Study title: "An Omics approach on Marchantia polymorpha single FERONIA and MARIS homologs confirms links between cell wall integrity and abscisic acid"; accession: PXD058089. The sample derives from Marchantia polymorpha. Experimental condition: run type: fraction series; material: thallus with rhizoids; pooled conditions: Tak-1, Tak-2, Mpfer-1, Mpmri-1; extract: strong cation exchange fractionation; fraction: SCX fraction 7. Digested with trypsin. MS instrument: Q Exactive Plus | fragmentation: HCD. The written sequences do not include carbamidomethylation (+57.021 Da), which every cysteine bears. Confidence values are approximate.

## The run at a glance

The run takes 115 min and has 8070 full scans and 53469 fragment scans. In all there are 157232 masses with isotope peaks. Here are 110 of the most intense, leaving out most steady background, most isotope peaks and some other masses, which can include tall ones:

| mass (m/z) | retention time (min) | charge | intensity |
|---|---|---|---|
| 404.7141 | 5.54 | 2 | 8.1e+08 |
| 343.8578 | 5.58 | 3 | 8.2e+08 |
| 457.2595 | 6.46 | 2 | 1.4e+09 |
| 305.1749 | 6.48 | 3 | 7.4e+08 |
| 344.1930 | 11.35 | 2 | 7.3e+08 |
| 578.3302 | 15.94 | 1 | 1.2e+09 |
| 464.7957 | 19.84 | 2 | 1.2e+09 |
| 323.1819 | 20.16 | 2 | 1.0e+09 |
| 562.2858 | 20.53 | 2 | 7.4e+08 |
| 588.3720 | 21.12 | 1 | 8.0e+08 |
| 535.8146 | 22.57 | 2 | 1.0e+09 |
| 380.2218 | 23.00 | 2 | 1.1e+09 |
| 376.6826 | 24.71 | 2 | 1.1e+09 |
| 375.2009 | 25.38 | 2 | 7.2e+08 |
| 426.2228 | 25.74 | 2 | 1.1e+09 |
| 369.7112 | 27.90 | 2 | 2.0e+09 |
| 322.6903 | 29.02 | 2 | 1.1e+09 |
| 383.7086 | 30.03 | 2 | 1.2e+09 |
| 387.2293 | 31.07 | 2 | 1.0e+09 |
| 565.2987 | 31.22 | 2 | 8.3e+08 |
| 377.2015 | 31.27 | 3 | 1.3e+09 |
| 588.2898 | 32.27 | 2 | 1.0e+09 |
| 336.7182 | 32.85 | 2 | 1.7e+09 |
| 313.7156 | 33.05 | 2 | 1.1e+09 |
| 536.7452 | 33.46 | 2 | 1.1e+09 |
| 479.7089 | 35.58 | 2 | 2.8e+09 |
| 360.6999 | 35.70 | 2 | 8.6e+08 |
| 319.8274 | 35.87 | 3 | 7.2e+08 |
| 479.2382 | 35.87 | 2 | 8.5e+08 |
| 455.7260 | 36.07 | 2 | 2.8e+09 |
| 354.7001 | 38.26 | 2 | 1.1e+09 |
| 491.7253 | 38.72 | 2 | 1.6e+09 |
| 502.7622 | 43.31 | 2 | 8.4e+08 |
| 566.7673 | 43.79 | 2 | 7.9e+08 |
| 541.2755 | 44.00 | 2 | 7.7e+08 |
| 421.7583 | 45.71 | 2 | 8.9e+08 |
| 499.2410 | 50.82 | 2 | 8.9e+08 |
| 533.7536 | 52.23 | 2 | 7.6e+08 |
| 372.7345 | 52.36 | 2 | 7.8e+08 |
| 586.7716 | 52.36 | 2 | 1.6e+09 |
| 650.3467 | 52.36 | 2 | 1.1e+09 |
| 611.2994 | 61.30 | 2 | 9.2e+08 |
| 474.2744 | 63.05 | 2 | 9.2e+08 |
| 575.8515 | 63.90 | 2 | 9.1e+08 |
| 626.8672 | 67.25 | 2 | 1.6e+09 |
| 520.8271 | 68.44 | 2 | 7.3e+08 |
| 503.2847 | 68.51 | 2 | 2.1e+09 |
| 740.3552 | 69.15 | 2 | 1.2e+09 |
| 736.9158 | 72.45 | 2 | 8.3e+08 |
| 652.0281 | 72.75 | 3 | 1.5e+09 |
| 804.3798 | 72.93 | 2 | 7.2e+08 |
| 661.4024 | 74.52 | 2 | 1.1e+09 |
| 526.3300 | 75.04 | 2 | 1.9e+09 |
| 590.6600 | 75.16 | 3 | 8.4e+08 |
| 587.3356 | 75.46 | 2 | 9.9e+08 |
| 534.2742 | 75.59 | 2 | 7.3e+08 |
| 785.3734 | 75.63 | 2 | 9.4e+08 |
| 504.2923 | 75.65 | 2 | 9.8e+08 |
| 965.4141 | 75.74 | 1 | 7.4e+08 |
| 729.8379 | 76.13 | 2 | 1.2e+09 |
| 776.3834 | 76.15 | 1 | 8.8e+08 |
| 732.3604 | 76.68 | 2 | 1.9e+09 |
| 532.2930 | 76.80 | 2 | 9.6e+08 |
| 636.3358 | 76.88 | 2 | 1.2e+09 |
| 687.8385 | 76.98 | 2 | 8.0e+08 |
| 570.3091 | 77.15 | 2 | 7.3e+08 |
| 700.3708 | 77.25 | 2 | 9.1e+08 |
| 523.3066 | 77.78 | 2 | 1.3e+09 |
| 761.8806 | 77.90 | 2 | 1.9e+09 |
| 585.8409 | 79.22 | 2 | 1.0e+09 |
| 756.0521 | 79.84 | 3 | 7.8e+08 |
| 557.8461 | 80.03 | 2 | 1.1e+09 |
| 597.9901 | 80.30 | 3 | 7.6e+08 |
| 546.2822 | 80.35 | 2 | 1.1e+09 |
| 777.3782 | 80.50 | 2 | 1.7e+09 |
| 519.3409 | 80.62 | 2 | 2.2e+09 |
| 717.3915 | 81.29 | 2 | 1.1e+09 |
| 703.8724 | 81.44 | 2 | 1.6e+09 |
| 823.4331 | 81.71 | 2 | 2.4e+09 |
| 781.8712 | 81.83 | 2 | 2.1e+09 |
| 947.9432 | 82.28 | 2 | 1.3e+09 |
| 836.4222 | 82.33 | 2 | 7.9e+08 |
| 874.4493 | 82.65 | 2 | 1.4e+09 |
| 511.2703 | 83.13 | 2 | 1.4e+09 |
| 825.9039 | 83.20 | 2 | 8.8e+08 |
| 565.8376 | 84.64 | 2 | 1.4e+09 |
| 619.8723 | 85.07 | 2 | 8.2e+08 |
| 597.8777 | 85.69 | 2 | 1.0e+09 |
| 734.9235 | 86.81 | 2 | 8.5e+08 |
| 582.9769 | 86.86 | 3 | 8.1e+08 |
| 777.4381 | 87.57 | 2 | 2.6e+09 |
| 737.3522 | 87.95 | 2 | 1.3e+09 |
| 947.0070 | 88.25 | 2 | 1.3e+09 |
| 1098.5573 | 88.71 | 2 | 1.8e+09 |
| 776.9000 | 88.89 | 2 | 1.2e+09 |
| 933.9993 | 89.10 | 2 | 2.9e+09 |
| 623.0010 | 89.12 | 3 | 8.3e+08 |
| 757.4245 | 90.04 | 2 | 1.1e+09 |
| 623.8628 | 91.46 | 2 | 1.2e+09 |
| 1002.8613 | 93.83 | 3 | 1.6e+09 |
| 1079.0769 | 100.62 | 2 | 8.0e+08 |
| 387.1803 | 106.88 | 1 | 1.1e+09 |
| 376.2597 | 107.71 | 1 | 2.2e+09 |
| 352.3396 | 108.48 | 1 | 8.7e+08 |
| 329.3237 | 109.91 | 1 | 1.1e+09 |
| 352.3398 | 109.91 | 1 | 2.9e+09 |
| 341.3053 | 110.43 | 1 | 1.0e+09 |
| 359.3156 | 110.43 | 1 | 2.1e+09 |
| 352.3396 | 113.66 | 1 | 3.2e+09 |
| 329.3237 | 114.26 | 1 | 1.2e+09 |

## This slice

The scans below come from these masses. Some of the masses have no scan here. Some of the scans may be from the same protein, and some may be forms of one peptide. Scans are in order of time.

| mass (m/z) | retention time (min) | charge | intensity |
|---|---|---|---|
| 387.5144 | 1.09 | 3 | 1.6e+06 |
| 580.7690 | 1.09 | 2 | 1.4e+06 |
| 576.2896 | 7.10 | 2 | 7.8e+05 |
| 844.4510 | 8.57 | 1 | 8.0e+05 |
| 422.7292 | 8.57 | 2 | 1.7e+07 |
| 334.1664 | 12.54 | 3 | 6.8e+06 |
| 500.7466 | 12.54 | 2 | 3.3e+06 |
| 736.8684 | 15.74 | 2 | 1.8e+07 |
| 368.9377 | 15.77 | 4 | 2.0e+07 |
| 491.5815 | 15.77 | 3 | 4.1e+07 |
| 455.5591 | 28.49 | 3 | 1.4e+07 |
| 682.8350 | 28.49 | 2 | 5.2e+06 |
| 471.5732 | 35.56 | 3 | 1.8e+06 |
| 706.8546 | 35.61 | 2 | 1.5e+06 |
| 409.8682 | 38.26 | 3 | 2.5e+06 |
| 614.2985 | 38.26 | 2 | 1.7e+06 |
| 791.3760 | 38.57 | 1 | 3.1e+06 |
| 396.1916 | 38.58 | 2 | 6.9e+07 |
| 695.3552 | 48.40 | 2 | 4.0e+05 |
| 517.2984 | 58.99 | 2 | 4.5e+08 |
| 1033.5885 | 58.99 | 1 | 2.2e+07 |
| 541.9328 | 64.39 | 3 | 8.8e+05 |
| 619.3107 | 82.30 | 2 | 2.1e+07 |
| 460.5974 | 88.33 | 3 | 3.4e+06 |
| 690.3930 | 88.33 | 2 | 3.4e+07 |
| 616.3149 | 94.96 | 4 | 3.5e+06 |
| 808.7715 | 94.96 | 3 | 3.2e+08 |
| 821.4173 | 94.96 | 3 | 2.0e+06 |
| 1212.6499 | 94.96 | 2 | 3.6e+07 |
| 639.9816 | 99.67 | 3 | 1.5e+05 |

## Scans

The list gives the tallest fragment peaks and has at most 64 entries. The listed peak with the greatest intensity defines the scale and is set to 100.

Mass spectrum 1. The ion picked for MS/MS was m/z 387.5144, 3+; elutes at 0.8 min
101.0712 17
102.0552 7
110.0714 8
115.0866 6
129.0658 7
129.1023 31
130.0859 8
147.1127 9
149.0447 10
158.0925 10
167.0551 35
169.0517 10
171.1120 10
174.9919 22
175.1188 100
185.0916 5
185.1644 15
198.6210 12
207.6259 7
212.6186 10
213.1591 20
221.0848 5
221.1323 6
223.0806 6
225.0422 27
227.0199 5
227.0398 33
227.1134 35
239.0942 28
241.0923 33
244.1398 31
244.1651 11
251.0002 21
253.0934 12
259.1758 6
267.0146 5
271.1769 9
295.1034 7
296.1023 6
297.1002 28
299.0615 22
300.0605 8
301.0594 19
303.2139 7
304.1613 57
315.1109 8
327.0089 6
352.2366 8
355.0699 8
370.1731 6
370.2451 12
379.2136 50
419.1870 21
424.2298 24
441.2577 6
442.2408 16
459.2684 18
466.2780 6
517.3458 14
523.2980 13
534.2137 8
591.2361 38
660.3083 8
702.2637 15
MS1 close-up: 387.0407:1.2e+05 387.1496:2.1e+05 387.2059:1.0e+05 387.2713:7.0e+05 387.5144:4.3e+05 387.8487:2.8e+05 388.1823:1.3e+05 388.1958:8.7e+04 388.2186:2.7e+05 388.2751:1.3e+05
Interpreted peaks:
- y1, 175.12
- y2, 304.16
- y3, 419.19
- y4, 534.21
- y5, 591.24
- b2, 244.14
- b4, 442.24
- y1-NH3, 158.09
- y6-NH3, 702.26
- b2-NH3, 227.11
- b4-H2O, 424.23
- b4-H2O 2+, 212.62
- immonium Q, 101.07
- immonium E, 102.06
Sequences that fit:
#1 SRPTQGDDER, 0.99
From: Uncharacterized protein (Mp_4g23570, A0AAF6BD09)

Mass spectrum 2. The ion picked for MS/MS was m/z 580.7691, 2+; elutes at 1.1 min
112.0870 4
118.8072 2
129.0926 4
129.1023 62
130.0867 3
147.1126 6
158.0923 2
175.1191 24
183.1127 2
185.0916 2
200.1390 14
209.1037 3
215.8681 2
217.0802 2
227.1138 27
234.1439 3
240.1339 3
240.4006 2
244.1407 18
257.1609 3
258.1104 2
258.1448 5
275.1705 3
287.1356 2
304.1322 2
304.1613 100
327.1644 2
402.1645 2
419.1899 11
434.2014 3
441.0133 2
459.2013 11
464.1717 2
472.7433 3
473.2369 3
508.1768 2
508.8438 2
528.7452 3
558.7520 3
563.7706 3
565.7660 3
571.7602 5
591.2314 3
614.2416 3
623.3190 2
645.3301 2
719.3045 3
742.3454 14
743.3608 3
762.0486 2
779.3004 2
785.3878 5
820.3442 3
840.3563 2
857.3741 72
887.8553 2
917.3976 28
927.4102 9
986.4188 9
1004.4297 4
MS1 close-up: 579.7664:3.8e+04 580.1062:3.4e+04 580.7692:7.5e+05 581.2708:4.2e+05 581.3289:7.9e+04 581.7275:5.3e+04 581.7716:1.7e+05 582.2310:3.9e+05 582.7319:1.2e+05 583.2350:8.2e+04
Same neutral mass as scan 1, in a different charge state and at about the same time. Recurring here: scan 1's b2, y1, y2, y3 and y5.
Interpreted peaks:
- y1, 175.12
- y2, 304.16
- y3, 419.19
- y5, 591.23
- y6, 719.30
- y7, 820.34
- y8, 917.40
- y8 2+, 459.20
- b2, 244.14
- b7, 742.35
- b8, 857.37
- b9, 986.42
- y1-NH3, 158.09
- y2-NH3, 287.14
- y3-NH3, 402.16
- y9-NH3 2+, 528.75
- b2-NH3, 227.11
- b8-NH3, 840.36
- precursor-H2O 2+, 571.76
- internal PTQ, 327.16
- internal PTQGDD, 614.24
- immonium R-NH3, 112.09
Sequences that fit:
#1 SRPTQGDDER, 0.99
From: Uncharacterized protein (Mp_4g23570, A0AAF6BD09)

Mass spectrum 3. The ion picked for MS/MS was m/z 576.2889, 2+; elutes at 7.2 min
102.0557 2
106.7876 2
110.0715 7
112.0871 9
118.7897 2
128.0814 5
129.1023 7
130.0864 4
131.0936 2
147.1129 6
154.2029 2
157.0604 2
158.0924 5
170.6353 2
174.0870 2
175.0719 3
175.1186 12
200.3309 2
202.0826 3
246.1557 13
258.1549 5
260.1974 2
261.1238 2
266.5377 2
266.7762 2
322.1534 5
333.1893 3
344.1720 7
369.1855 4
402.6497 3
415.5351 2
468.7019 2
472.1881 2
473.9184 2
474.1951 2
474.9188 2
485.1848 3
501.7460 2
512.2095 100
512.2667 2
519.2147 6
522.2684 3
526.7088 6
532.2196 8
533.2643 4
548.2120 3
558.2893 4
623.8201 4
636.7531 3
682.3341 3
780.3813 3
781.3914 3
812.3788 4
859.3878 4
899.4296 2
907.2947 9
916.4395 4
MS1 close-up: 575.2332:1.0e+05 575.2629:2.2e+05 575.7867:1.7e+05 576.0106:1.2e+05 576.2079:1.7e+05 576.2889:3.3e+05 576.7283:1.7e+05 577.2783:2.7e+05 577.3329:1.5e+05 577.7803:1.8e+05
Interpreted peaks: no assignments
Sequences that fit: not identified

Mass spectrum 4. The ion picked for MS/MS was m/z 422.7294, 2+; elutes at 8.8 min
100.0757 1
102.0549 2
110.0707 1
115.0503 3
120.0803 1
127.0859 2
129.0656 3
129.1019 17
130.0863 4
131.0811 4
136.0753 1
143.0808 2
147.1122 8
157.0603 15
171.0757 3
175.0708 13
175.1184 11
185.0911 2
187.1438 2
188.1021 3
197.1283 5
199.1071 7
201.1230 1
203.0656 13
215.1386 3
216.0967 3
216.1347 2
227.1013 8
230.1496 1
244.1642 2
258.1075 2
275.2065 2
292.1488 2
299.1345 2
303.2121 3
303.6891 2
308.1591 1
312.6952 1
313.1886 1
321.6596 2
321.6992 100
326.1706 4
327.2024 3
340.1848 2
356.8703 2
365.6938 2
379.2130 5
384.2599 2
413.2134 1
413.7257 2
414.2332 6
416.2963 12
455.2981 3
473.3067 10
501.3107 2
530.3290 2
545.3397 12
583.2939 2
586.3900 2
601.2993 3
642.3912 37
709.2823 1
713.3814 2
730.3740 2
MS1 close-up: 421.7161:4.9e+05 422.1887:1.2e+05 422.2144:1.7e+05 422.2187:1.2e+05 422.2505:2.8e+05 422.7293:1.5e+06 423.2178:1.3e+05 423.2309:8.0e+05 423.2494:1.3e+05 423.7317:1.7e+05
Interpreted peaks:
- y1, 175.12
- y2, 303.21
- y3, 416.30
- y4, 545.34
- y5, 642.39
- y5 2+, 321.70
- y6 2+, 379.21
- b2, 203.07
- y5-H2O 2+, 312.70
- y5-NH3 2+, 313.19
- a2, 175.07
- precursor-H2O 2+, 413.73
- internal PE-CO, 199.11
- internal PE, 227.10
- internal PEL, 340.18
- immonium E, 102.05
Sequences that fit:
#1 SDPELKR, 0.99
From: Uncharacterized protein (Mp_4g23570, A0AAF6BD09)

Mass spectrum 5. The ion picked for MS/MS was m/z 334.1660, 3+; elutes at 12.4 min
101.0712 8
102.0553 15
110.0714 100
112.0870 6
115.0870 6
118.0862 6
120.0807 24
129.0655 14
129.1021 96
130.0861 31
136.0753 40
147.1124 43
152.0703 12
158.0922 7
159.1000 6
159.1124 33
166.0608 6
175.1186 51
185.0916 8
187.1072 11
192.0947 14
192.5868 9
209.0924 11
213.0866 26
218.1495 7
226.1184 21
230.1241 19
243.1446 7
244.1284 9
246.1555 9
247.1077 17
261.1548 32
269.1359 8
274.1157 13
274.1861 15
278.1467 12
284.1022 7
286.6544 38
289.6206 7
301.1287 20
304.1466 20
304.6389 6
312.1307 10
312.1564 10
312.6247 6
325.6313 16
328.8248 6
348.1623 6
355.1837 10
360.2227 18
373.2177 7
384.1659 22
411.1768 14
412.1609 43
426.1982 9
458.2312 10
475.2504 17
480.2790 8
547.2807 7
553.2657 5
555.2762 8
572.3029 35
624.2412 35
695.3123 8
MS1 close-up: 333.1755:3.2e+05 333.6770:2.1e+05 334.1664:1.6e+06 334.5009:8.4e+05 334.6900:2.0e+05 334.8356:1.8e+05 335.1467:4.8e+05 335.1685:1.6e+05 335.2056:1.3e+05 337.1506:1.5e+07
Interpreted peaks:
- y1, 147.11
- y2, 261.15
- y3, 360.22
- y4, 475.25
- y5, 572.30
- y5 2+, 286.65
- y6 2+, 355.18
- y1-H2O, 129.10
- y1-NH3, 130.09
- y2-H2O, 243.14
- y2-NH3, 244.13
- y5-NH3, 555.28
- b2-H2O, 274.12
- b3-H2O, 411.18
- b3-NH3, 412.16
- b5-NH3, 624.24
- b5-H2O 2+, 312.13
- b5-NH3 2+, 312.62
- a1, 101.07
- internal PD-CO, 185.09
- internal PD, 213.09
- internal YH, 301.13
- internal PDV, 312.16
- internal PDVN, 426.20
- immonium H, 110.07
- immonium Y, 136.08
Sequences that fit:
#1 QYHPDVNK, 0.99
From: Uncharacterized protein (Mp_4g23570, A0AAF6BD09)

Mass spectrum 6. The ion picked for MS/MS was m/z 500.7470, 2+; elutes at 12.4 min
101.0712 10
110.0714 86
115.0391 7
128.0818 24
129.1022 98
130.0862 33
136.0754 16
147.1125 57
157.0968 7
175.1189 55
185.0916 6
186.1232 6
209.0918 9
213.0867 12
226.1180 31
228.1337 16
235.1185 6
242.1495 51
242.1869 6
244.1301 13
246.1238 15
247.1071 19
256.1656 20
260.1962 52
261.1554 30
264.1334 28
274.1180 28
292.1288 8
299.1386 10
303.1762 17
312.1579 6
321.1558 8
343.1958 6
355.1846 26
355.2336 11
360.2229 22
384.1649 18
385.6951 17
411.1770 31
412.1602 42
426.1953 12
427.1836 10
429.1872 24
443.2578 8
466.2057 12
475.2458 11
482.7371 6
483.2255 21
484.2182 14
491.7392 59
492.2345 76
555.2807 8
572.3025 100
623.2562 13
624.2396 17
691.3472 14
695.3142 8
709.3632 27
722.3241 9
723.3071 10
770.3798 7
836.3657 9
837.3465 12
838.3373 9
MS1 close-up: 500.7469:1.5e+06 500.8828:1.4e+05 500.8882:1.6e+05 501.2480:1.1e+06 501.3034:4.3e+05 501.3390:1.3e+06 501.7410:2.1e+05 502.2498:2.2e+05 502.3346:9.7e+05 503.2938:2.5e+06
Same neutral mass as scan 5, at another charge and at about the same time. Recurring here: scan 5's y1, y2, y3, y4, y5 and y6 2+.
Interpreted peaks:
- y1, 147.11
- y2, 261.16
- y3, 360.22
- y4, 475.25
- y5, 572.30
- y6, 709.36
- y6 2+, 355.18
- b2, 292.13
- b3, 429.19
- y1-H2O, 129.10
- y1-NH3, 130.09
- y2-NH3, 244.13
- y3-NH3, 343.20
- y5-NH3, 555.28
- y6-H2O, 691.35
- b2-H2O, 274.12
- b3-H2O, 411.18
- b3-NH3, 412.16
- b5-H2O, 623.26
- b5-NH3, 624.24
- b6-H2O, 722.32
- b6-NH3, 723.31
- b7-H2O, 836.37
- b7-NH3, 837.35
- a1, 101.07
- a2, 264.13
- precursor-H2O 2+, 491.74
- precursor-NH3 2+, 492.23
- internal PD-CO, 185.09
- internal PD, 213.09
- internal HP, 235.12
- internal PDVN, 426.20
- immonium H, 110.07
- immonium Y, 136.08
Sequences that fit:
#1 QYHPDVNK, 0.99
From: Uncharacterized protein (Mp_4g23570, A0AAF6BD09)

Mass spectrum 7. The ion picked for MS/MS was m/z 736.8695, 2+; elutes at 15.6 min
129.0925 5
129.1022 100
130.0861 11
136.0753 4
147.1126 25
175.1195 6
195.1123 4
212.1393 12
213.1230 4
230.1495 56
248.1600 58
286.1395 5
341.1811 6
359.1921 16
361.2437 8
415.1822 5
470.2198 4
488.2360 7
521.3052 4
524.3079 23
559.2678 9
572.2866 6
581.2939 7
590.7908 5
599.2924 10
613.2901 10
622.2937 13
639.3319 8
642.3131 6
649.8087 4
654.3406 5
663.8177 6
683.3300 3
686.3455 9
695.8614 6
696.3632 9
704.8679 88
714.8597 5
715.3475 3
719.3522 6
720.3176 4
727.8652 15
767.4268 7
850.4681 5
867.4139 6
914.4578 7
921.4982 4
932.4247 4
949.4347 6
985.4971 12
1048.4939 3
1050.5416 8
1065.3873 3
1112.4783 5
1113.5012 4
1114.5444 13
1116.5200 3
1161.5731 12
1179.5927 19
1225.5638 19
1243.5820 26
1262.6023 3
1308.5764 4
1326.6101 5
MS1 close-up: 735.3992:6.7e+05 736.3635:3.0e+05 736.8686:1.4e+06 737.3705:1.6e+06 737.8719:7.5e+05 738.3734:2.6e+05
Interpreted peaks:
- y1, 147.11
- y2, 248.16
- y3, 361.24
- y4, 524.31
- y5, 639.33
- y6, 767.43
- y7, 914.46
- y8, 985.50
- y9, 1114.54
- y10, 1243.58
- y10 2+, 622.29
- y11 2+, 686.35
- b2, 230.15
- b3, 359.19
- b4, 488.24
- b5, 559.27
- b8, 949.43
- b9, 1112.48
- b10, 1225.56
- b10 2+, 613.29
- b11, 1326.61
- b11 2+, 663.82
- y1-H2O, 129.10
- y1-NH3, 130.09
- y7-CH4SO, 850.47
- y8-CH4SO, 921.50
- y9-CH4SO, 1050.54
- y10-CH4SO, 1179.59
- y11-CH4SO 2+, 654.34
- b2-H2O, 212.14
- b2-NH3, 213.12
- b3-H2O, 341.18
- b4-H2O, 470.22
- b9-CH4SO, 1048.49
- b10-CH4SO, 1161.57
- precursor-CH4SO 2+, 704.87
- precursor-H2O 2+, 727.87
- immonium Y, 136.08
Sequences that fit:
#1 TKEEAM(+15.99)KDYITK, 0.99
From: ACB domain-containing protein (Mp_7g08430, A0AAF6BXE6)

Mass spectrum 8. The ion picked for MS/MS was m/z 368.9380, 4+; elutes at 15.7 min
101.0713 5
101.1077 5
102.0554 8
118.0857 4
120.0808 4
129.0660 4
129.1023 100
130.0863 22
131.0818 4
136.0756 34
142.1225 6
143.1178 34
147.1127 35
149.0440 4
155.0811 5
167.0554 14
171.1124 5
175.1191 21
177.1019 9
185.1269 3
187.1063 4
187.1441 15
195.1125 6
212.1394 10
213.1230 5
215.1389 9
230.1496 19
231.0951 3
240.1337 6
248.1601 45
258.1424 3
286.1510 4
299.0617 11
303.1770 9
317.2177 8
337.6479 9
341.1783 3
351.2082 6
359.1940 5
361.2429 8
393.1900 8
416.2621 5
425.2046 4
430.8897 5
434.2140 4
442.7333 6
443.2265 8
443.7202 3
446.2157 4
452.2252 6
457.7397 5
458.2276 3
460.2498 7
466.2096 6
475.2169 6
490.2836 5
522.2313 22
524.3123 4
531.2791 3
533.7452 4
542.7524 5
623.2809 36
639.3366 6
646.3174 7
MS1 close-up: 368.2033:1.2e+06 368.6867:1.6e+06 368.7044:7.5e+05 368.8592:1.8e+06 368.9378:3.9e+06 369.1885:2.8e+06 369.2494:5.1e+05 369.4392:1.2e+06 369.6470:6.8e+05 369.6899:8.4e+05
The same neutral mass as scan 7, in a different charge state and at about the same time. The peaks in common include that scan's b2, b3, y1, y2, y3, y4 and y5.
Interpreted peaks:
- y1, 147.11
- y2, 248.16
- y3, 361.24
- y4, 524.31
- y5, 639.34
- y7 2+, 457.74
- b2, 230.15
- b3, 359.19
- b8 2+, 475.22
- y1-H2O, 129.10
- y1-NH3, 130.09
- b2-H2O, 212.14
- b2-NH3, 213.12
- b3-H2O, 341.18
- b8-H2O 2+, 466.21
- internal KEEA, 458.23
- immonium K, 101.11
- immonium E, 102.06
- immonium Y, 136.08
Sequences that fit:
#1 TKEEAM(+15.99)KDYITK, 0.99
From: ACB domain-containing protein (Mp_7g08430, A0AAF6BXE6)

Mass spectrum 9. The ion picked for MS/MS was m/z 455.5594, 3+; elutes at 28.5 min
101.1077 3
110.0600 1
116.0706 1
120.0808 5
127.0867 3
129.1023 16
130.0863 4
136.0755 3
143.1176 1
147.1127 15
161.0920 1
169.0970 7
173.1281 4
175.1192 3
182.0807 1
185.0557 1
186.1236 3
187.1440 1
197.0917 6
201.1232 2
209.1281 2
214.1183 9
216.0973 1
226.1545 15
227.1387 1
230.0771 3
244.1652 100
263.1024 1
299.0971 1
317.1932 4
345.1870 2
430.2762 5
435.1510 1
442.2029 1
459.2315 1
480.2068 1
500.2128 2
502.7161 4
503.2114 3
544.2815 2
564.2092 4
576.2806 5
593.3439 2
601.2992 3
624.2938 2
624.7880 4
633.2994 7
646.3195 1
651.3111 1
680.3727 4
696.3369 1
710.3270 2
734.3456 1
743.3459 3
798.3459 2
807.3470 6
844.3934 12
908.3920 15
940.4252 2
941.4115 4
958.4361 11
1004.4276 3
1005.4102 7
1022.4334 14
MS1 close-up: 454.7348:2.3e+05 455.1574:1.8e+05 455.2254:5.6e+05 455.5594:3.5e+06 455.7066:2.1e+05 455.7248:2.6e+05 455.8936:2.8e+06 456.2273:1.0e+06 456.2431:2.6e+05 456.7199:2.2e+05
Interpreted peaks:
- y1, 147.11
- y2, 244.17
- y10 2+, 576.28
- y11 2+, 633.30
- b2, 214.12
- y1-H2O, 129.10
- y1-NH3, 130.09
- y2-H2O, 226.15
- y2-NH3, 227.14
- y6-CH4SO, 646.32
- y10-CH4SO 2+, 544.28
- y11-CH4SO 2+, 601.30
- y11-H2O 2+, 624.29
- y11-NH3 2+, 624.79
- b2-NH3, 197.09
- a2, 186.12
- internal NT, 216.10
- internal FD, 263.10
- internal TSR, 345.19
- internal NTSR, 459.23
- internal PGM(+15.99)FD, 564.21
- immonium K, 101.11
- immonium F, 120.08
Sequences that fit:
#1 VNTSRPGM(+15.99)FDPK, 0.90
From: ACB domain-containing protein (Mp_7g08430, A0AAF6BXE6)

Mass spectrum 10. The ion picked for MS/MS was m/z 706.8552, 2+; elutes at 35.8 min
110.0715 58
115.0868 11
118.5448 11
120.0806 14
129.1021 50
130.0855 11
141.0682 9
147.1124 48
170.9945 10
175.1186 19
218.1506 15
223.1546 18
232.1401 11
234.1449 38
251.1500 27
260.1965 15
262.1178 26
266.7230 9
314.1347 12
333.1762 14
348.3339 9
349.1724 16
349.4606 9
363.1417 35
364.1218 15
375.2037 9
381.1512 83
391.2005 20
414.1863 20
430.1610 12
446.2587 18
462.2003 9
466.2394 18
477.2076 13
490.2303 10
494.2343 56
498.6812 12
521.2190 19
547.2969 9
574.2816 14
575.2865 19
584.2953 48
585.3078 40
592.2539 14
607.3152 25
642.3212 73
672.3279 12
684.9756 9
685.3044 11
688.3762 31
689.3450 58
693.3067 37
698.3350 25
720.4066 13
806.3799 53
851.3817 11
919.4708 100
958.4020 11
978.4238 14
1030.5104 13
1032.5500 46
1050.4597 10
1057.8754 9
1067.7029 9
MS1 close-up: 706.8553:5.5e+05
Interpreted peaks:
- y1, 147.11
- y2, 234.14
- y3, 349.17
- y5, 521.22
- y6, 592.25
- y7, 693.31
- y8, 806.38
- y9, 919.47
- y10, 1032.55
- y11 2+, 585.31
- b3, 381.15
- b4, 494.23
- b5, 607.32
- b6, 720.41
- y1-H2O, 129.10
- y1-NH3, 130.09
- b3-H2O, 363.14
- b3-NH3, 364.12
- b4-NH3, 477.21
- a4, 466.24
- precursor-NH3 2+, 698.34
- internal HI-CO, 223.15
- internal HI, 251.15
- immonium H, 110.07
Sequences that fit:
#1 NEHIIITAGDDSK, 0.99
From: EIPR1-like beta-propeller domain-containing protein (AXG93_406s1680, A0A176VBC4)

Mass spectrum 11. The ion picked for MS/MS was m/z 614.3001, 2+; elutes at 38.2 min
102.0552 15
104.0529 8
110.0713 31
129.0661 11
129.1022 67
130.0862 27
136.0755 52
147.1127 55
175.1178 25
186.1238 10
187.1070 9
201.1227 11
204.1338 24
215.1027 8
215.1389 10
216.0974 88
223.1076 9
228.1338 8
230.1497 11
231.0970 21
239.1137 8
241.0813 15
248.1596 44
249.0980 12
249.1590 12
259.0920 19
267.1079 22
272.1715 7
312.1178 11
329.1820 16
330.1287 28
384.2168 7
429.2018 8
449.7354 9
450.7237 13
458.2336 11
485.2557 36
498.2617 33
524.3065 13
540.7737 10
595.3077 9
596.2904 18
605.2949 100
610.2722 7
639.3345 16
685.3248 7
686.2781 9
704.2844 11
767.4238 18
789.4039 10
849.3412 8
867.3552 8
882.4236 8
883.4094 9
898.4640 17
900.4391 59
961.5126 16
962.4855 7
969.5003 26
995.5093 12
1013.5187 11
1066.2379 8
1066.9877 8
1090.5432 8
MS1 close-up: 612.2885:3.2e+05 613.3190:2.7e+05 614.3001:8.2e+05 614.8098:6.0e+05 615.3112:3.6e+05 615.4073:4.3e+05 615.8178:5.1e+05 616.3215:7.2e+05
Compared with scan 8, this peptide measures about 245.14 Da lighter. Shared peaks include scan 8's y1, y2, y4 and y5.
Interpreted peaks:
- y1, 147.11
- y2, 248.16
- y4, 524.31
- y5, 639.33
- y6, 767.42
- y6 2+, 384.22
- y7, 898.46
- y7 2+, 449.74
- y8, 969.50
- y8 2+, 485.26
- b2, 259.09
- b3, 330.13
- b6, 704.28
- b7, 867.36
- y1-H2O, 129.10
- y1-NH3, 130.09
- y2-H2O, 230.15
- y9-H2O 2+, 540.77
- b2-H2O, 241.08
- b3-H2O, 312.12
- b6-H2O, 686.28
- b7-H2O, 849.34
- a1, 102.06
- a2, 231.10
- precursor-H2O 2+, 605.29
- internal IT, 215.14
- immonium M, 104.05
- immonium Y, 136.08
Sequences that fit:
#1 EEAMKDYITK, 0.99
From: ACB domain-containing protein (Mp_7g08430, A0AAF6BXE6)

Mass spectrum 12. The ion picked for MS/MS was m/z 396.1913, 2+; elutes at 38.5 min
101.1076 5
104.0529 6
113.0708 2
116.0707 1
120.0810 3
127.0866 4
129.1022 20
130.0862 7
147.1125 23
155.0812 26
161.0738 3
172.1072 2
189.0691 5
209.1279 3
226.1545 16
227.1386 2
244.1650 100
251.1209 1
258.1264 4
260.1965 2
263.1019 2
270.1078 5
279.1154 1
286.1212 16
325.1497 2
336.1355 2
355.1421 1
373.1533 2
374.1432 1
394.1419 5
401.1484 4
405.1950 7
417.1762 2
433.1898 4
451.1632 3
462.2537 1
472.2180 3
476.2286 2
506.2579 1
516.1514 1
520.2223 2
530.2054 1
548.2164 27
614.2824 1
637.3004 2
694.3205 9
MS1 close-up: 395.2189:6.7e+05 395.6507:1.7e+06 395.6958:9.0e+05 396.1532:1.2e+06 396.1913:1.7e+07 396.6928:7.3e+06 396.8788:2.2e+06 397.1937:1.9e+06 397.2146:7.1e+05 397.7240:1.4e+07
Interpreted peaks:
- y1, 147.11
- y2, 244.17
- y4, 506.26
- y5, 637.30
- y6, 694.32
- b2, 155.08
- b3, 286.12
- b4, 433.19
- b5, 548.22
- y1-H2O, 129.10
- y1-NH3, 130.09
- y2-H2O, 226.15
- y2-NH3, 227.14
- b5-H2O, 530.21
- a2, 127.09
- a3, 258.13
- a4, 405.20
- a5, 520.22
- internal GM-CO, 161.07
- internal GM, 189.07
- internal MF-CO, 251.12
- internal FD, 263.10
- internal MF, 279.12
- internal GMF, 336.14
- internal MFD, 394.14
- internal GMFD, 451.16
- immonium K, 101.11
- immonium M, 104.05
- immonium F, 120.08
Sequences that fit:
#1 PGMFDPK, 0.99
From: ACB domain-containing protein (Mp_7g08430, A0AAF6BXE6)

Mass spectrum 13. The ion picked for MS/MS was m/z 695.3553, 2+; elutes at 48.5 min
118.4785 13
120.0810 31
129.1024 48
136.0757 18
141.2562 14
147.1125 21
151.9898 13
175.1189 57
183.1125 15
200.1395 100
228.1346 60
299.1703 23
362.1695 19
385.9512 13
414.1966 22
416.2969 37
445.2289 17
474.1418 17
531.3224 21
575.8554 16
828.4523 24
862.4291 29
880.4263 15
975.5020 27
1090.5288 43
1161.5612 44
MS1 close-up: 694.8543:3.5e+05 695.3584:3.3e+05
Interpreted peaks: no assignments
Sequences that fit: no reliable match

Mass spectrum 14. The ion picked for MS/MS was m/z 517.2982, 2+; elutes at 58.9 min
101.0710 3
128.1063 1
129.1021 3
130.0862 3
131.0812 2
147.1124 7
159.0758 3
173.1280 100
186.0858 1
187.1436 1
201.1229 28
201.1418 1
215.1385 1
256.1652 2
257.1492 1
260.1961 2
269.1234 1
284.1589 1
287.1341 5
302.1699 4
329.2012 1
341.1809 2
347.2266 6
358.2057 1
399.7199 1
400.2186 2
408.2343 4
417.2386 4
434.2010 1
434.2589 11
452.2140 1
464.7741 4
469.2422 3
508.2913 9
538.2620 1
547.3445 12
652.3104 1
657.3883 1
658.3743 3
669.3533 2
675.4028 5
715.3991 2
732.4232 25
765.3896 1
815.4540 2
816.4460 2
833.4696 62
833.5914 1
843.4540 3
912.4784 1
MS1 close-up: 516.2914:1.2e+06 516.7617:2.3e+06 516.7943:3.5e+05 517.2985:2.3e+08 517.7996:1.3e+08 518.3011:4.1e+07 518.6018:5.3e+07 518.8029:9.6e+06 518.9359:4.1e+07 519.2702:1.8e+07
Interpreted peaks:
- y1, 147.11
- y2, 260.20
- y3, 347.23
- y4, 434.26
- y5, 547.34
- y6, 675.40
- y7, 732.42
- y8, 833.47
- y8 2+, 417.24
- b2, 201.12
- b3, 302.17
- y1-H2O, 129.10
- y1-NH3, 130.09
- y6-H2O, 657.39
- y6-NH3, 658.37
- y6-H2O 2+, 329.20
- y7-NH3, 715.40
- y7-NH3 2+, 358.21
- y8-H2O, 815.45
- y8-NH3, 816.45
- y8-H2O 2+, 408.23
- y9-H2O 2+, 464.77
- b3-H2O, 284.16
- b4-H2O, 341.18
- b5-H2O, 469.24
- b7-H2O, 669.35
- a2, 173.13
- precursor-H2O 2+, 508.29
- internal TG-CO, 131.08
- internal TG, 159.08
- internal GQ, 186.09
- internal LT-CO, 187.14
- internal LT, 215.14
- internal TGQ-H2O, 269.12
- internal TGQ, 287.13
- internal LTGQ, 400.22
- immonium Q, 101.07
Sequences that fit:
#1 SLTGQLSSLK, 0.99
From: FAS1 domain-containing protein (AXG93_3228s1170, A0A176WH83)

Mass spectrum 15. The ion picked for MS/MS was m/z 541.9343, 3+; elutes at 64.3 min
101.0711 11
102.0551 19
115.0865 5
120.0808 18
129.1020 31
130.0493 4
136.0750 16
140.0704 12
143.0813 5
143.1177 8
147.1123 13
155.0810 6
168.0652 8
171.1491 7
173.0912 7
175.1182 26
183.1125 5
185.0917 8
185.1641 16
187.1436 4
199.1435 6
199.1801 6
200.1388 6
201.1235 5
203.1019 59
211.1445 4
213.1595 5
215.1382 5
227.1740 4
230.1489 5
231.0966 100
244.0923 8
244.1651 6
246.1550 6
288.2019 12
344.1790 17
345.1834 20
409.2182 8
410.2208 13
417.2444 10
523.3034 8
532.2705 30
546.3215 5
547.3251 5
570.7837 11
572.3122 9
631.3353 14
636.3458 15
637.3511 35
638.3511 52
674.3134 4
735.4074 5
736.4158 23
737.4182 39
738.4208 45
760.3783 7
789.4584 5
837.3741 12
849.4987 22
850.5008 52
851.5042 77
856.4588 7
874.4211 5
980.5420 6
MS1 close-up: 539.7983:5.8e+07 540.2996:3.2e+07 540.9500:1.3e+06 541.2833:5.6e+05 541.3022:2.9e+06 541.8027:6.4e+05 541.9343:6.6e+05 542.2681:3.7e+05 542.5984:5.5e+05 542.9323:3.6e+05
Interpreted peaks:
- y1, 175.12
- y2, 288.20
- y3, 417.24
- y4, 532.27
- y5, 631.34
- y6, 760.38
- y7, 874.42
- b2, 230.15
- immonium E, 102.06
- immonium Y, 136.08
Sequences that fit:
#1 TKYDELNEVDELR, 0.90
From: Uncharacterized protein (AXG93_2550s1240, A0A176VPL0)

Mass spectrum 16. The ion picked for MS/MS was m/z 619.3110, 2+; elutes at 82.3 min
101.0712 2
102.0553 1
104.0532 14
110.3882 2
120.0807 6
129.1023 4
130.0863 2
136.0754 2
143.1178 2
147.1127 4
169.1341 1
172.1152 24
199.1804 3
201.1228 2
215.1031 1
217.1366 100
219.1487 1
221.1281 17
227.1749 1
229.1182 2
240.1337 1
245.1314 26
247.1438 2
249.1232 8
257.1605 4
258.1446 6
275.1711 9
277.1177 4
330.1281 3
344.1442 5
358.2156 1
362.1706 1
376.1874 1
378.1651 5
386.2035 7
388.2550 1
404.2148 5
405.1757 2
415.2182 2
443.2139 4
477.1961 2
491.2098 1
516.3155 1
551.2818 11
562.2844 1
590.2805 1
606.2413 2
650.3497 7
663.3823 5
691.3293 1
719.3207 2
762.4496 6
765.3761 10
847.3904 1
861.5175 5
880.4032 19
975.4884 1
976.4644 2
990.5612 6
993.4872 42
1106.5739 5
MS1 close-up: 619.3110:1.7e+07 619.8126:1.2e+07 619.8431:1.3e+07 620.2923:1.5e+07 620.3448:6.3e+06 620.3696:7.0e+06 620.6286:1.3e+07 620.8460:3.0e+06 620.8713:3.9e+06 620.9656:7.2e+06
Interpreted peaks:
- y1, 147.11
- y2, 275.17
- y3, 404.21
- y4, 551.28
- y5, 650.35
- y6, 765.38
- y7, 880.40
- y8, 993.49
- y9, 1106.57
- b2, 245.13
- b3, 358.22
- y1-H2O, 129.10
- y1-NH3, 130.09
- y2-H2O, 257.16
- y2-NH3, 258.14
- y3-H2O, 386.20
- y8-NH3, 976.46
- a2, 217.14
- internal IL-CO, 199.18
- internal LD-CO, 201.12
- internal DV, 215.10
- internal VF-CO, 219.15
- internal IL, 227.17
- internal LD, 229.12
- internal VF, 247.14
- internal FE, 277.12
- internal DDV, 330.13
- internal LDD, 344.14
- internal DVF, 362.17
- internal VFE, 376.19
- internal FEQ, 405.18
- internal LDDV, 443.21
- internal DDVF, 477.20
- internal DVFE, 491.21
- immonium Q, 101.07
- immonium E, 102.06
- immonium M, 104.05
- immonium F, 120.08
Sequences that fit:
#1 MILDDVFEQK, 0.99
From: Band 7 domain-containing protein (AXG93_2931s1000, A0A176VVM3)
Probably mixed in: TFEVVFQQLK, charge 2, m/z 619.84; its peaks: b2 249.12, b3 378.17, y3 388.26, y4 516.32, y5 663.38, y6 762.45, y7 861.52, y8 990.56

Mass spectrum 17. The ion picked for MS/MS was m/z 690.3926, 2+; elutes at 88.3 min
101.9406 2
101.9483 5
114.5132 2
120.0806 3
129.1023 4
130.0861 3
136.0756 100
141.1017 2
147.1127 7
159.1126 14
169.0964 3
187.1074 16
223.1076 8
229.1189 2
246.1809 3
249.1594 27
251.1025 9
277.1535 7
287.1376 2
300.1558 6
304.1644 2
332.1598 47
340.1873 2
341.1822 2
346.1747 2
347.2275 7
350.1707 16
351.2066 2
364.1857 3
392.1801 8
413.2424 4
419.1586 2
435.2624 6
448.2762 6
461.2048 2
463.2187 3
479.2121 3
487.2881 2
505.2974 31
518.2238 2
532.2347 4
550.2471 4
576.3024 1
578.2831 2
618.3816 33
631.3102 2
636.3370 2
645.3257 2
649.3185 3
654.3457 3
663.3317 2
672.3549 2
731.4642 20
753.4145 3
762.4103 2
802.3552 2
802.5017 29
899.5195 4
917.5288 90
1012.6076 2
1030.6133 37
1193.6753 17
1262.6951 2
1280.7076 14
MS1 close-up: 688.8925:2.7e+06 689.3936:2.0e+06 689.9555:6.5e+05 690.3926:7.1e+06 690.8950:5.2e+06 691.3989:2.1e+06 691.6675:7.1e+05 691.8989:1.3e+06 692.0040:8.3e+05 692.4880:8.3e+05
Interpreted peaks:
- y1, 147.11
- y2, 246.18
- y3, 347.23
- y4, 448.28
- y5, 505.30
- y6, 618.38
- y7, 731.46
- y8, 802.50
- y9, 917.53
- y10, 1030.61
- y11, 1193.68
- y12, 1280.71
- b2, 187.11
- b3, 350.17
- b5, 578.28
- b6, 649.32
- y1-H2O, 129.10
- y1-NH3, 130.09
- y5-H2O, 487.29
- y9-H2O, 899.52
- y10-H2O, 1012.61
- y12-H2O, 1262.70
- b2-H2O, 169.10
- b3-H2O, 332.16
- b6-H2O, 631.31
- a2, 159.11
- internal SY-CO, 223.11
- internal ID, 229.12
- internal YI-CO, 249.16
- internal SY, 251.10
- internal YI, 277.15
- internal IDA, 300.16
- internal SYI-H2O, 346.17
- internal SYI, 364.19
- internal YID, 392.18
- internal IDAI, 413.24
- internal YIDA, 463.22
- internal SYID, 479.21
- immonium Y, 136.08
Sequences that fit:
#1 VSYIDAILGTTVK, 0.99
From: Uncharacterized protein (Mp_4g23570, A0AAF6BD09)

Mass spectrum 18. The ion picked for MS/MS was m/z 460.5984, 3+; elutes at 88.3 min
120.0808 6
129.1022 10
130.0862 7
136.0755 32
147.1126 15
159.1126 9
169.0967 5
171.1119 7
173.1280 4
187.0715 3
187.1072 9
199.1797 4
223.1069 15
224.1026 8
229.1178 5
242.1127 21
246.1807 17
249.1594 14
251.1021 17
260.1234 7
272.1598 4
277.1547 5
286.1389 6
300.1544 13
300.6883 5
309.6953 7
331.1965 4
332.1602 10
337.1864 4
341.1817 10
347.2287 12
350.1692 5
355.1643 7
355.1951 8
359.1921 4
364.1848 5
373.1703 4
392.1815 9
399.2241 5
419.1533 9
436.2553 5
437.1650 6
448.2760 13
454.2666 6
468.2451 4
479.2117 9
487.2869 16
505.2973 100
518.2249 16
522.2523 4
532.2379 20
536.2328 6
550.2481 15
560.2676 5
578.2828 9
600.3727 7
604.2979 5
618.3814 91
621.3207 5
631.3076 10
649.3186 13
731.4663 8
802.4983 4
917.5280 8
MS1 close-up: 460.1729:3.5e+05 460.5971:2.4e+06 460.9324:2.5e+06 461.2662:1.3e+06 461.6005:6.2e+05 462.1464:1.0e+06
Same neutral mass as scan 17, in a different charge state and at about the same time. Shared peaks include scan 17's y2, y3, y4, y5, y6, y7, y8 and y9.
Interpreted peaks:
- y1, 147.11
- y2, 246.18
- y3, 347.23
- y4, 448.28
- y5, 505.30
- y6, 618.38
- y6 2+, 309.70
- y7, 731.47
- y8, 802.50
- y9, 917.53
- b2, 187.11
- b3, 350.17
- b5, 578.28
- b6, 649.32
- y1-H2O, 129.10
- y1-NH3, 130.09
- y5-H2O, 487.29
- y6-H2O, 600.37
- y6-H2O 2+, 300.69
- b2-H2O, 169.10
- b3-H2O, 332.16
- b5-H2O, 560.27
- b6-H2O, 631.31
- a2, 159.11
- a6, 621.32
- internal LG, 171.11
- internal DA, 187.07
- internal SY-CO, 223.11
- internal ID, 229.12
- internal GTT-H2O, 242.11
- internal YI-CO, 249.16
- internal SY, 251.10
- internal GTT, 260.12
- internal LGT, 272.16
- internal YI, 277.15
- internal IDA, 300.15
- internal GTTV, 359.19
- internal SYI, 364.18
- internal YID, 392.18
- internal SYID, 479.21
- immonium Y, 136.08
Sequences that fit:
#1 VSYIDAILGTTVK, 0.99
From: Uncharacterized protein (Mp_4g23570, A0AAF6BD09)

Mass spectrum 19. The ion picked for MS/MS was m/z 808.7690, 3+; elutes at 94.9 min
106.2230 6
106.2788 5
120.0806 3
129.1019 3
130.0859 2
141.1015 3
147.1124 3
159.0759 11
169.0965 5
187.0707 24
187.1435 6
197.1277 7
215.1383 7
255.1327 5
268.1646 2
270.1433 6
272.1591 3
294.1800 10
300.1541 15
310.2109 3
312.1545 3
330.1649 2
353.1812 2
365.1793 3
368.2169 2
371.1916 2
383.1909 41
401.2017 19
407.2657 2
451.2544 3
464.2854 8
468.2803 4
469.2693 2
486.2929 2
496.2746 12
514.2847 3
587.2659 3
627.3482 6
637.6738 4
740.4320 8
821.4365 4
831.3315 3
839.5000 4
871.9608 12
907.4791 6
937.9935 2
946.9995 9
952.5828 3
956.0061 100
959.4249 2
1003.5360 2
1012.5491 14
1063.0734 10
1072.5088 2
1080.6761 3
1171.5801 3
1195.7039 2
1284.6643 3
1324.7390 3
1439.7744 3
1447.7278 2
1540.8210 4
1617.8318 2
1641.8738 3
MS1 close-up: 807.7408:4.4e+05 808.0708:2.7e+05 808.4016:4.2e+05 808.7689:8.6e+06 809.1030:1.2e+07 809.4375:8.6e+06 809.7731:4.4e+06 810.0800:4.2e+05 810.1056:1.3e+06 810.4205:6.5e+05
Interpreted peaks:
- y1, 147.11
- y2, 294.18
- y3, 407.27
- y4, 464.29
- y5, 627.35
- y6, 740.43
- y7, 839.50
- y8, 952.58
- y9, 1080.68
- y10, 1195.70
- y11, 1324.74
- y12, 1439.77
- y13, 1540.82
- y14, 1641.87
- y14 2+, 821.44
- y15 2+, 871.96
- y16 2+, 907.48
- y17 2+, 956.01
- y18 2+, 1012.55
- y19 2+, 1063.07
- b2, 187.07
- b3, 300.15
- b4, 401.20
- b5, 514.28
- y1-H2O, 129.10
- y1-NH3, 130.09
- y8-NH3 2+, 468.28
- y17-H2O 2+, 947.00
- y18-H2O 2+, 1003.54
- b4-H2O, 383.19
- b5-H2O, 496.27
- a2, 159.08
- a3, 272.16
- a5, 486.29
- internal PA-CO, 141.10
- internal PA, 169.10
- internal LT-CO, 187.14
- internal LT-H2O, 197.13
- internal LT, 215.14
- internal PAT, 270.14
- internal PATT, 371.19
- internal PATTTD, 587.27
- immonium F, 120.08
Sequences that fit:
#1 DALTLPATTTDEDKLVLYGLFK, 0.99
From: ACB domain-containing protein (Mp_7g08430, A0AAF6BXE6)

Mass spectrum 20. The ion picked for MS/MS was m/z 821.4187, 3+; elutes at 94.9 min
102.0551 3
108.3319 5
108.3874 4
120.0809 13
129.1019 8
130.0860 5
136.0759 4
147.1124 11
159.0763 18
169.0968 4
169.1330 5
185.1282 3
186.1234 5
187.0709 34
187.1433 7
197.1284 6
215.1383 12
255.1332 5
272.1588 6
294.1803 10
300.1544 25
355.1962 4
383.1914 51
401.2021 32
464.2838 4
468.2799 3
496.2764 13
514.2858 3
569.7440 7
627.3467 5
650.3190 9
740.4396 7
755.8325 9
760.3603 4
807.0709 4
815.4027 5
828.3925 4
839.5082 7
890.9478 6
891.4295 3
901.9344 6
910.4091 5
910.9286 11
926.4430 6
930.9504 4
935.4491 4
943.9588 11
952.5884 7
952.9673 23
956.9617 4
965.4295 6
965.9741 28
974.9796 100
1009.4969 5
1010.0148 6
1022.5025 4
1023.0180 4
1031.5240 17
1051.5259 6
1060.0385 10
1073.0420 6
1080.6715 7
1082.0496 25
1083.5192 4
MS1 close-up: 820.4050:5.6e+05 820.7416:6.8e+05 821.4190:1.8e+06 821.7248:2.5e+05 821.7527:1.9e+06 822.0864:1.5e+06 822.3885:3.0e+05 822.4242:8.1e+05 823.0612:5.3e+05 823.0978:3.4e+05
Compared with scan 19, the neutral mass is about 37.95 Da heavier. Recurring here: that scan's y1, y2, y4, y5, y6, y7, y8 and y9. Shifted by that mass, divided by the ion's charge: that scan's y15 2+ to 890.95, y16 2+ to 926.44, y17 2+ to 974.98, y18 2+ to 1031.52, y19 2+ to 1082.05.
Interpreted peaks:
- y1, 147.11
- y2, 294.18
- y4, 464.28
- y5, 627.35
- y6, 740.44
- y7, 839.51
- y8, 952.59
- y9, 1080.67
- y15 2+, 890.95
- y16 2+, 926.44
- y17 2+, 974.98
- y18 2+, 1031.52
- y19 2+, 1082.05
- b2, 187.07
- b3, 300.15
- b4, 401.20
- b5, 514.29
- b14 2+, 755.83
- y1-H2O, 129.10
- y1-NH3, 130.09
- y8-NH3 2+, 468.28
- y17-H2O 2+, 965.97
- y18-H2O 2+, 1022.50
- y18-NH3 2+, 1023.02
- y19-H2O 2+, 1073.04
- b4-H2O, 383.19
- b5-H2O, 496.28
- a2, 159.08
- a3, 272.16
- precursor-H2O 3+, 815.40
- internal PA, 169.10
- internal AL, 185.13
- internal LT-CO, 187.14
- internal LT-H2O, 197.13
- internal LT, 215.14
- immonium E, 102.06
- immonium F, 120.08
- immonium Y, 136.08
Sequences that fit:
#1 DALTLPATTTDEDKLVLYGLFK with a calcium ion in place of two protons (+37.947 Da) (unlocalised), 0.90
From: ACB domain-containing protein (Mp_7g08430, A0AAF6BXE6)

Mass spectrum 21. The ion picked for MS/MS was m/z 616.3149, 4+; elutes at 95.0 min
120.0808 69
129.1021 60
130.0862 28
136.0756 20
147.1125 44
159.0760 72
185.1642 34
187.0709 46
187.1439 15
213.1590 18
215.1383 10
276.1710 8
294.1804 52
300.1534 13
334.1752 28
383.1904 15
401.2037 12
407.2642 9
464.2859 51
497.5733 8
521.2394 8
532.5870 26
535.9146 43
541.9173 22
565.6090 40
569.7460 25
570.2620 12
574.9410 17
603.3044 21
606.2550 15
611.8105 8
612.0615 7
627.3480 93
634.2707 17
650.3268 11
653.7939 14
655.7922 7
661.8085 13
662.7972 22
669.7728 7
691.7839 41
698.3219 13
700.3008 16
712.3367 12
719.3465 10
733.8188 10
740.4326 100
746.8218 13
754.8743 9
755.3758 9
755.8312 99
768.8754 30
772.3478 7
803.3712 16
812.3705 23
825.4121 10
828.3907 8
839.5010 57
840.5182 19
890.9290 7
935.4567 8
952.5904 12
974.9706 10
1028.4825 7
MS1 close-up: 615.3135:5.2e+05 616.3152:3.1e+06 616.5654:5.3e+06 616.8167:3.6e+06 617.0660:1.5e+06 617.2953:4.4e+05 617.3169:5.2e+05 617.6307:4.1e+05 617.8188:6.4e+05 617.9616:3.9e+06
The same neutral mass as scan 20, in a different charge state and at about the same time. Recurring here: that scan's y1, y2, y4, y5, y6, y7, y8 and y15 2+.
Interpreted peaks:
- y1, 147.11
- y2, 294.18
- y3, 407.26
- y4, 464.29
- y5, 627.35
- y6, 740.43
- y7, 839.50
- y8, 952.59
- y15 2+, 890.93
- y17 3+, 650.33
- b2, 187.07
- b3, 300.15
- b4, 401.20
- b14 2+, 755.83
- b15 2+, 812.37
- b19 2+, 1028.48
- y1-H2O, 129.10
- y1-NH3, 130.09
- y2-H2O, 276.17
- b4-H2O, 383.19
- b14-H2O 2+, 746.82
- b15-H2O 2+, 803.37
- a2, 159.08
- precursor-H2O 4+, 611.81
- precursor-NH3 4+, 612.06
- internal LV-CO, 185.16
- internal LT-CO, 187.14
- internal LV, 213.16
- internal LT, 215.14
- internal LYG, 334.18
- immonium F, 120.08
- immonium Y, 136.08
Sequences that fit:
#1 DALTLPATTTDEDKLVLYGLFK with a calcium ion in place of two protons (+37.947 Da) (unlocalised), 0.90
From: ACB domain-containing protein (Mp_7g08430, A0AAF6BXE6)

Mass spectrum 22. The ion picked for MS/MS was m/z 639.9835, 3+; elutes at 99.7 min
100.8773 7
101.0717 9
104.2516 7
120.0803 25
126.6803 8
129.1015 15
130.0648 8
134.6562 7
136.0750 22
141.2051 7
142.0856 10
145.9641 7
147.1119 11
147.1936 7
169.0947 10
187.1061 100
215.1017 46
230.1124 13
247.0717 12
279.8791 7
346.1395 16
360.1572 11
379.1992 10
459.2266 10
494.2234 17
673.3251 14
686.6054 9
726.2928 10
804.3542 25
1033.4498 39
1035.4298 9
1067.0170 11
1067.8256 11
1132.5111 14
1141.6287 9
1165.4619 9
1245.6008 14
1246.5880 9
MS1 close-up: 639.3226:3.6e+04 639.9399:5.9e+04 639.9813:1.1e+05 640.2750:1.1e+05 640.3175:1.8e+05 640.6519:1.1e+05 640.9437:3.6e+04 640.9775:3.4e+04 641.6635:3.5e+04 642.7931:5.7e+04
Interpreted peaks:
- y1, 147.11
- y3, 379.20
- y4, 494.22
- y6, 804.35
- y8, 1033.45
- y9, 1132.51
- y10, 1245.60
- b2, 215.10
- b6, 673.33
- y1-H2O, 129.10
- a2, 187.11
- internal TQ, 230.11
- internal DM, 247.07
- internal DMV, 346.14
- internal LDM, 360.16
- internal VLDM, 459.23
- immonium Q, 101.07
- immonium F, 120.08
- immonium Y, 136.08
Sequences that fit:
#1 DVLDMVLVTQYFDTMK, 0.90
From: Band 7 domain-containing protein (AXG93_2931s1000, A0A176VVM3)

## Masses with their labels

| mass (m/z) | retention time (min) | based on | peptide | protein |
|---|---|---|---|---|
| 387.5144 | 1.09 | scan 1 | SRPTQGDDER | Uncharacterized protein (A0AAF6BD09) |
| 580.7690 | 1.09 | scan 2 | SRPTQGDDER | Uncharacterized protein (A0AAF6BD09) |
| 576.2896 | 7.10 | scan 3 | no label | - |
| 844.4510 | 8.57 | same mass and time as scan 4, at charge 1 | SDPELKR | Uncharacterized protein (A0AAF6BD09) |
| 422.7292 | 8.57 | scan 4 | SDPELKR | Uncharacterized protein (A0AAF6BD09) |
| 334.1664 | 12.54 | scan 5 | QYHPDVNK | Uncharacterized protein (A0AAF6BD09) |
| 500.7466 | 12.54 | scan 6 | QYHPDVNK | Uncharacterized protein (A0AAF6BD09) |
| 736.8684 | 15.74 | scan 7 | TKEEAM(+15.99)KDYITK | ACB domain-containing protein (A0AAF6BXE6) |
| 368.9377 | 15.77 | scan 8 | TKEEAM(+15.99)KDYITK | ACB domain-containing protein (A0AAF6BXE6) |
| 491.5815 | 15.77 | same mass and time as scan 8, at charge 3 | TKEEAM(+15.99)KDYITK | ACB domain-containing protein (A0AAF6BXE6) |
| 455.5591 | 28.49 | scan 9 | VNTSRPGM(+15.99)FDPK | ACB domain-containing protein (A0AAF6BXE6) |
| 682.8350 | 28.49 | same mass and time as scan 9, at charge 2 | VNTSRPGM(+15.99)FDPK | ACB domain-containing protein (A0AAF6BXE6) |
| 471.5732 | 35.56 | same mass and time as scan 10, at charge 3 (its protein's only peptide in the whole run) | NEHIIITAGDDSK | EIPR1-like beta-propeller domain-containing protein (A0A176VBC4) (rests on one peptide) |
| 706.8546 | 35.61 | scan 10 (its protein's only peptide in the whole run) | NEHIIITAGDDSK | EIPR1-like beta-propeller domain-containing protein (A0A176VBC4) (rests on one peptide) |
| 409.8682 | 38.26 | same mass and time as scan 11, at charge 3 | EEAMKDYITK | ACB domain-containing protein (A0AAF6BXE6) |
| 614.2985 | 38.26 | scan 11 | EEAMKDYITK | ACB domain-containing protein (A0AAF6BXE6) |
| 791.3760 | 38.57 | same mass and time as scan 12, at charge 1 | PGMFDPK | ACB domain-containing protein (A0AAF6BXE6) |
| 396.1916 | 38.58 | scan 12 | PGMFDPK | ACB domain-containing protein (A0AAF6BXE6) |
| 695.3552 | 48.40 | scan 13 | no label | - |
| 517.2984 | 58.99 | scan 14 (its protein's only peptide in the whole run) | SLTGQLSSLK | FAS1 domain-containing protein (A0A176WH83) (rests on one peptide) |
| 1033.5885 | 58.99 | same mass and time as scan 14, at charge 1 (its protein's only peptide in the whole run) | SLTGQLSSLK | FAS1 domain-containing protein (A0A176WH83) (rests on one peptide) |
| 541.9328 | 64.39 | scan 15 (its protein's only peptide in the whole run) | TKYDELNEVDELR | Uncharacterized protein (A0A176VPL0) (rests on one peptide) |
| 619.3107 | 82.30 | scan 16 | MILDDVFEQK | Band 7 domain-containing protein (A0A176VVM3) |
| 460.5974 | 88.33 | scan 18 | VSYIDAILGTTVK | Uncharacterized protein (A0AAF6BD09) |
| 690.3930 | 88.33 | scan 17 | VSYIDAILGTTVK | Uncharacterized protein (A0AAF6BD09) |
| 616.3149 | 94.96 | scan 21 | DALTLPATTTDEDKLVLYGLFK plus a calcium ion in place of two protons (+37.947 Da), site not determined | ACB domain-containing protein (A0AAF6BXE6) |
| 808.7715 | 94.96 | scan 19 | DALTLPATTTDEDKLVLYGLFK | ACB domain-containing protein (A0AAF6BXE6) |
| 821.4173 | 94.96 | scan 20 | DALTLPATTTDEDKLVLYGLFK + a calcium ion in place of two protons (+37.947 Da) (site open) | ACB domain-containing protein (A0AAF6BXE6) |
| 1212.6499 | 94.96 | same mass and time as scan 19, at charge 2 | DALTLPATTTDEDKLVLYGLFK | ACB domain-containing protein (A0AAF6BXE6) |
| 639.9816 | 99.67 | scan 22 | DVLDMVLVTQYFDTMK | Band 7 domain-containing protein (A0A176VVM3) |

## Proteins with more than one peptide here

- Scans 1, 2, 4, 5, 6, 17 and 18: 4 peptides of Uncharacterized protein (Mp_4g23570, A0AAF6BD09). These scans cover residues 114-121, 192-201, 338-344 and 355-367 of its 444 residues.
- Scans 7, 8, 9, 11, 12, 19, 20 and 21: 5 peptides of ACB domain-containing protein (Mp_7g08430, A0AAF6BXE6). These scans cover residues 13-34, 41-52 and 67-78 of its 85 residues.
- Scans 16 and 22: 2 peptides of Band 7 domain-containing protein (AXG93_2931s1000, A0A176VVM3). These scans cover residues 104-113 and 224-239 of its 280 residues.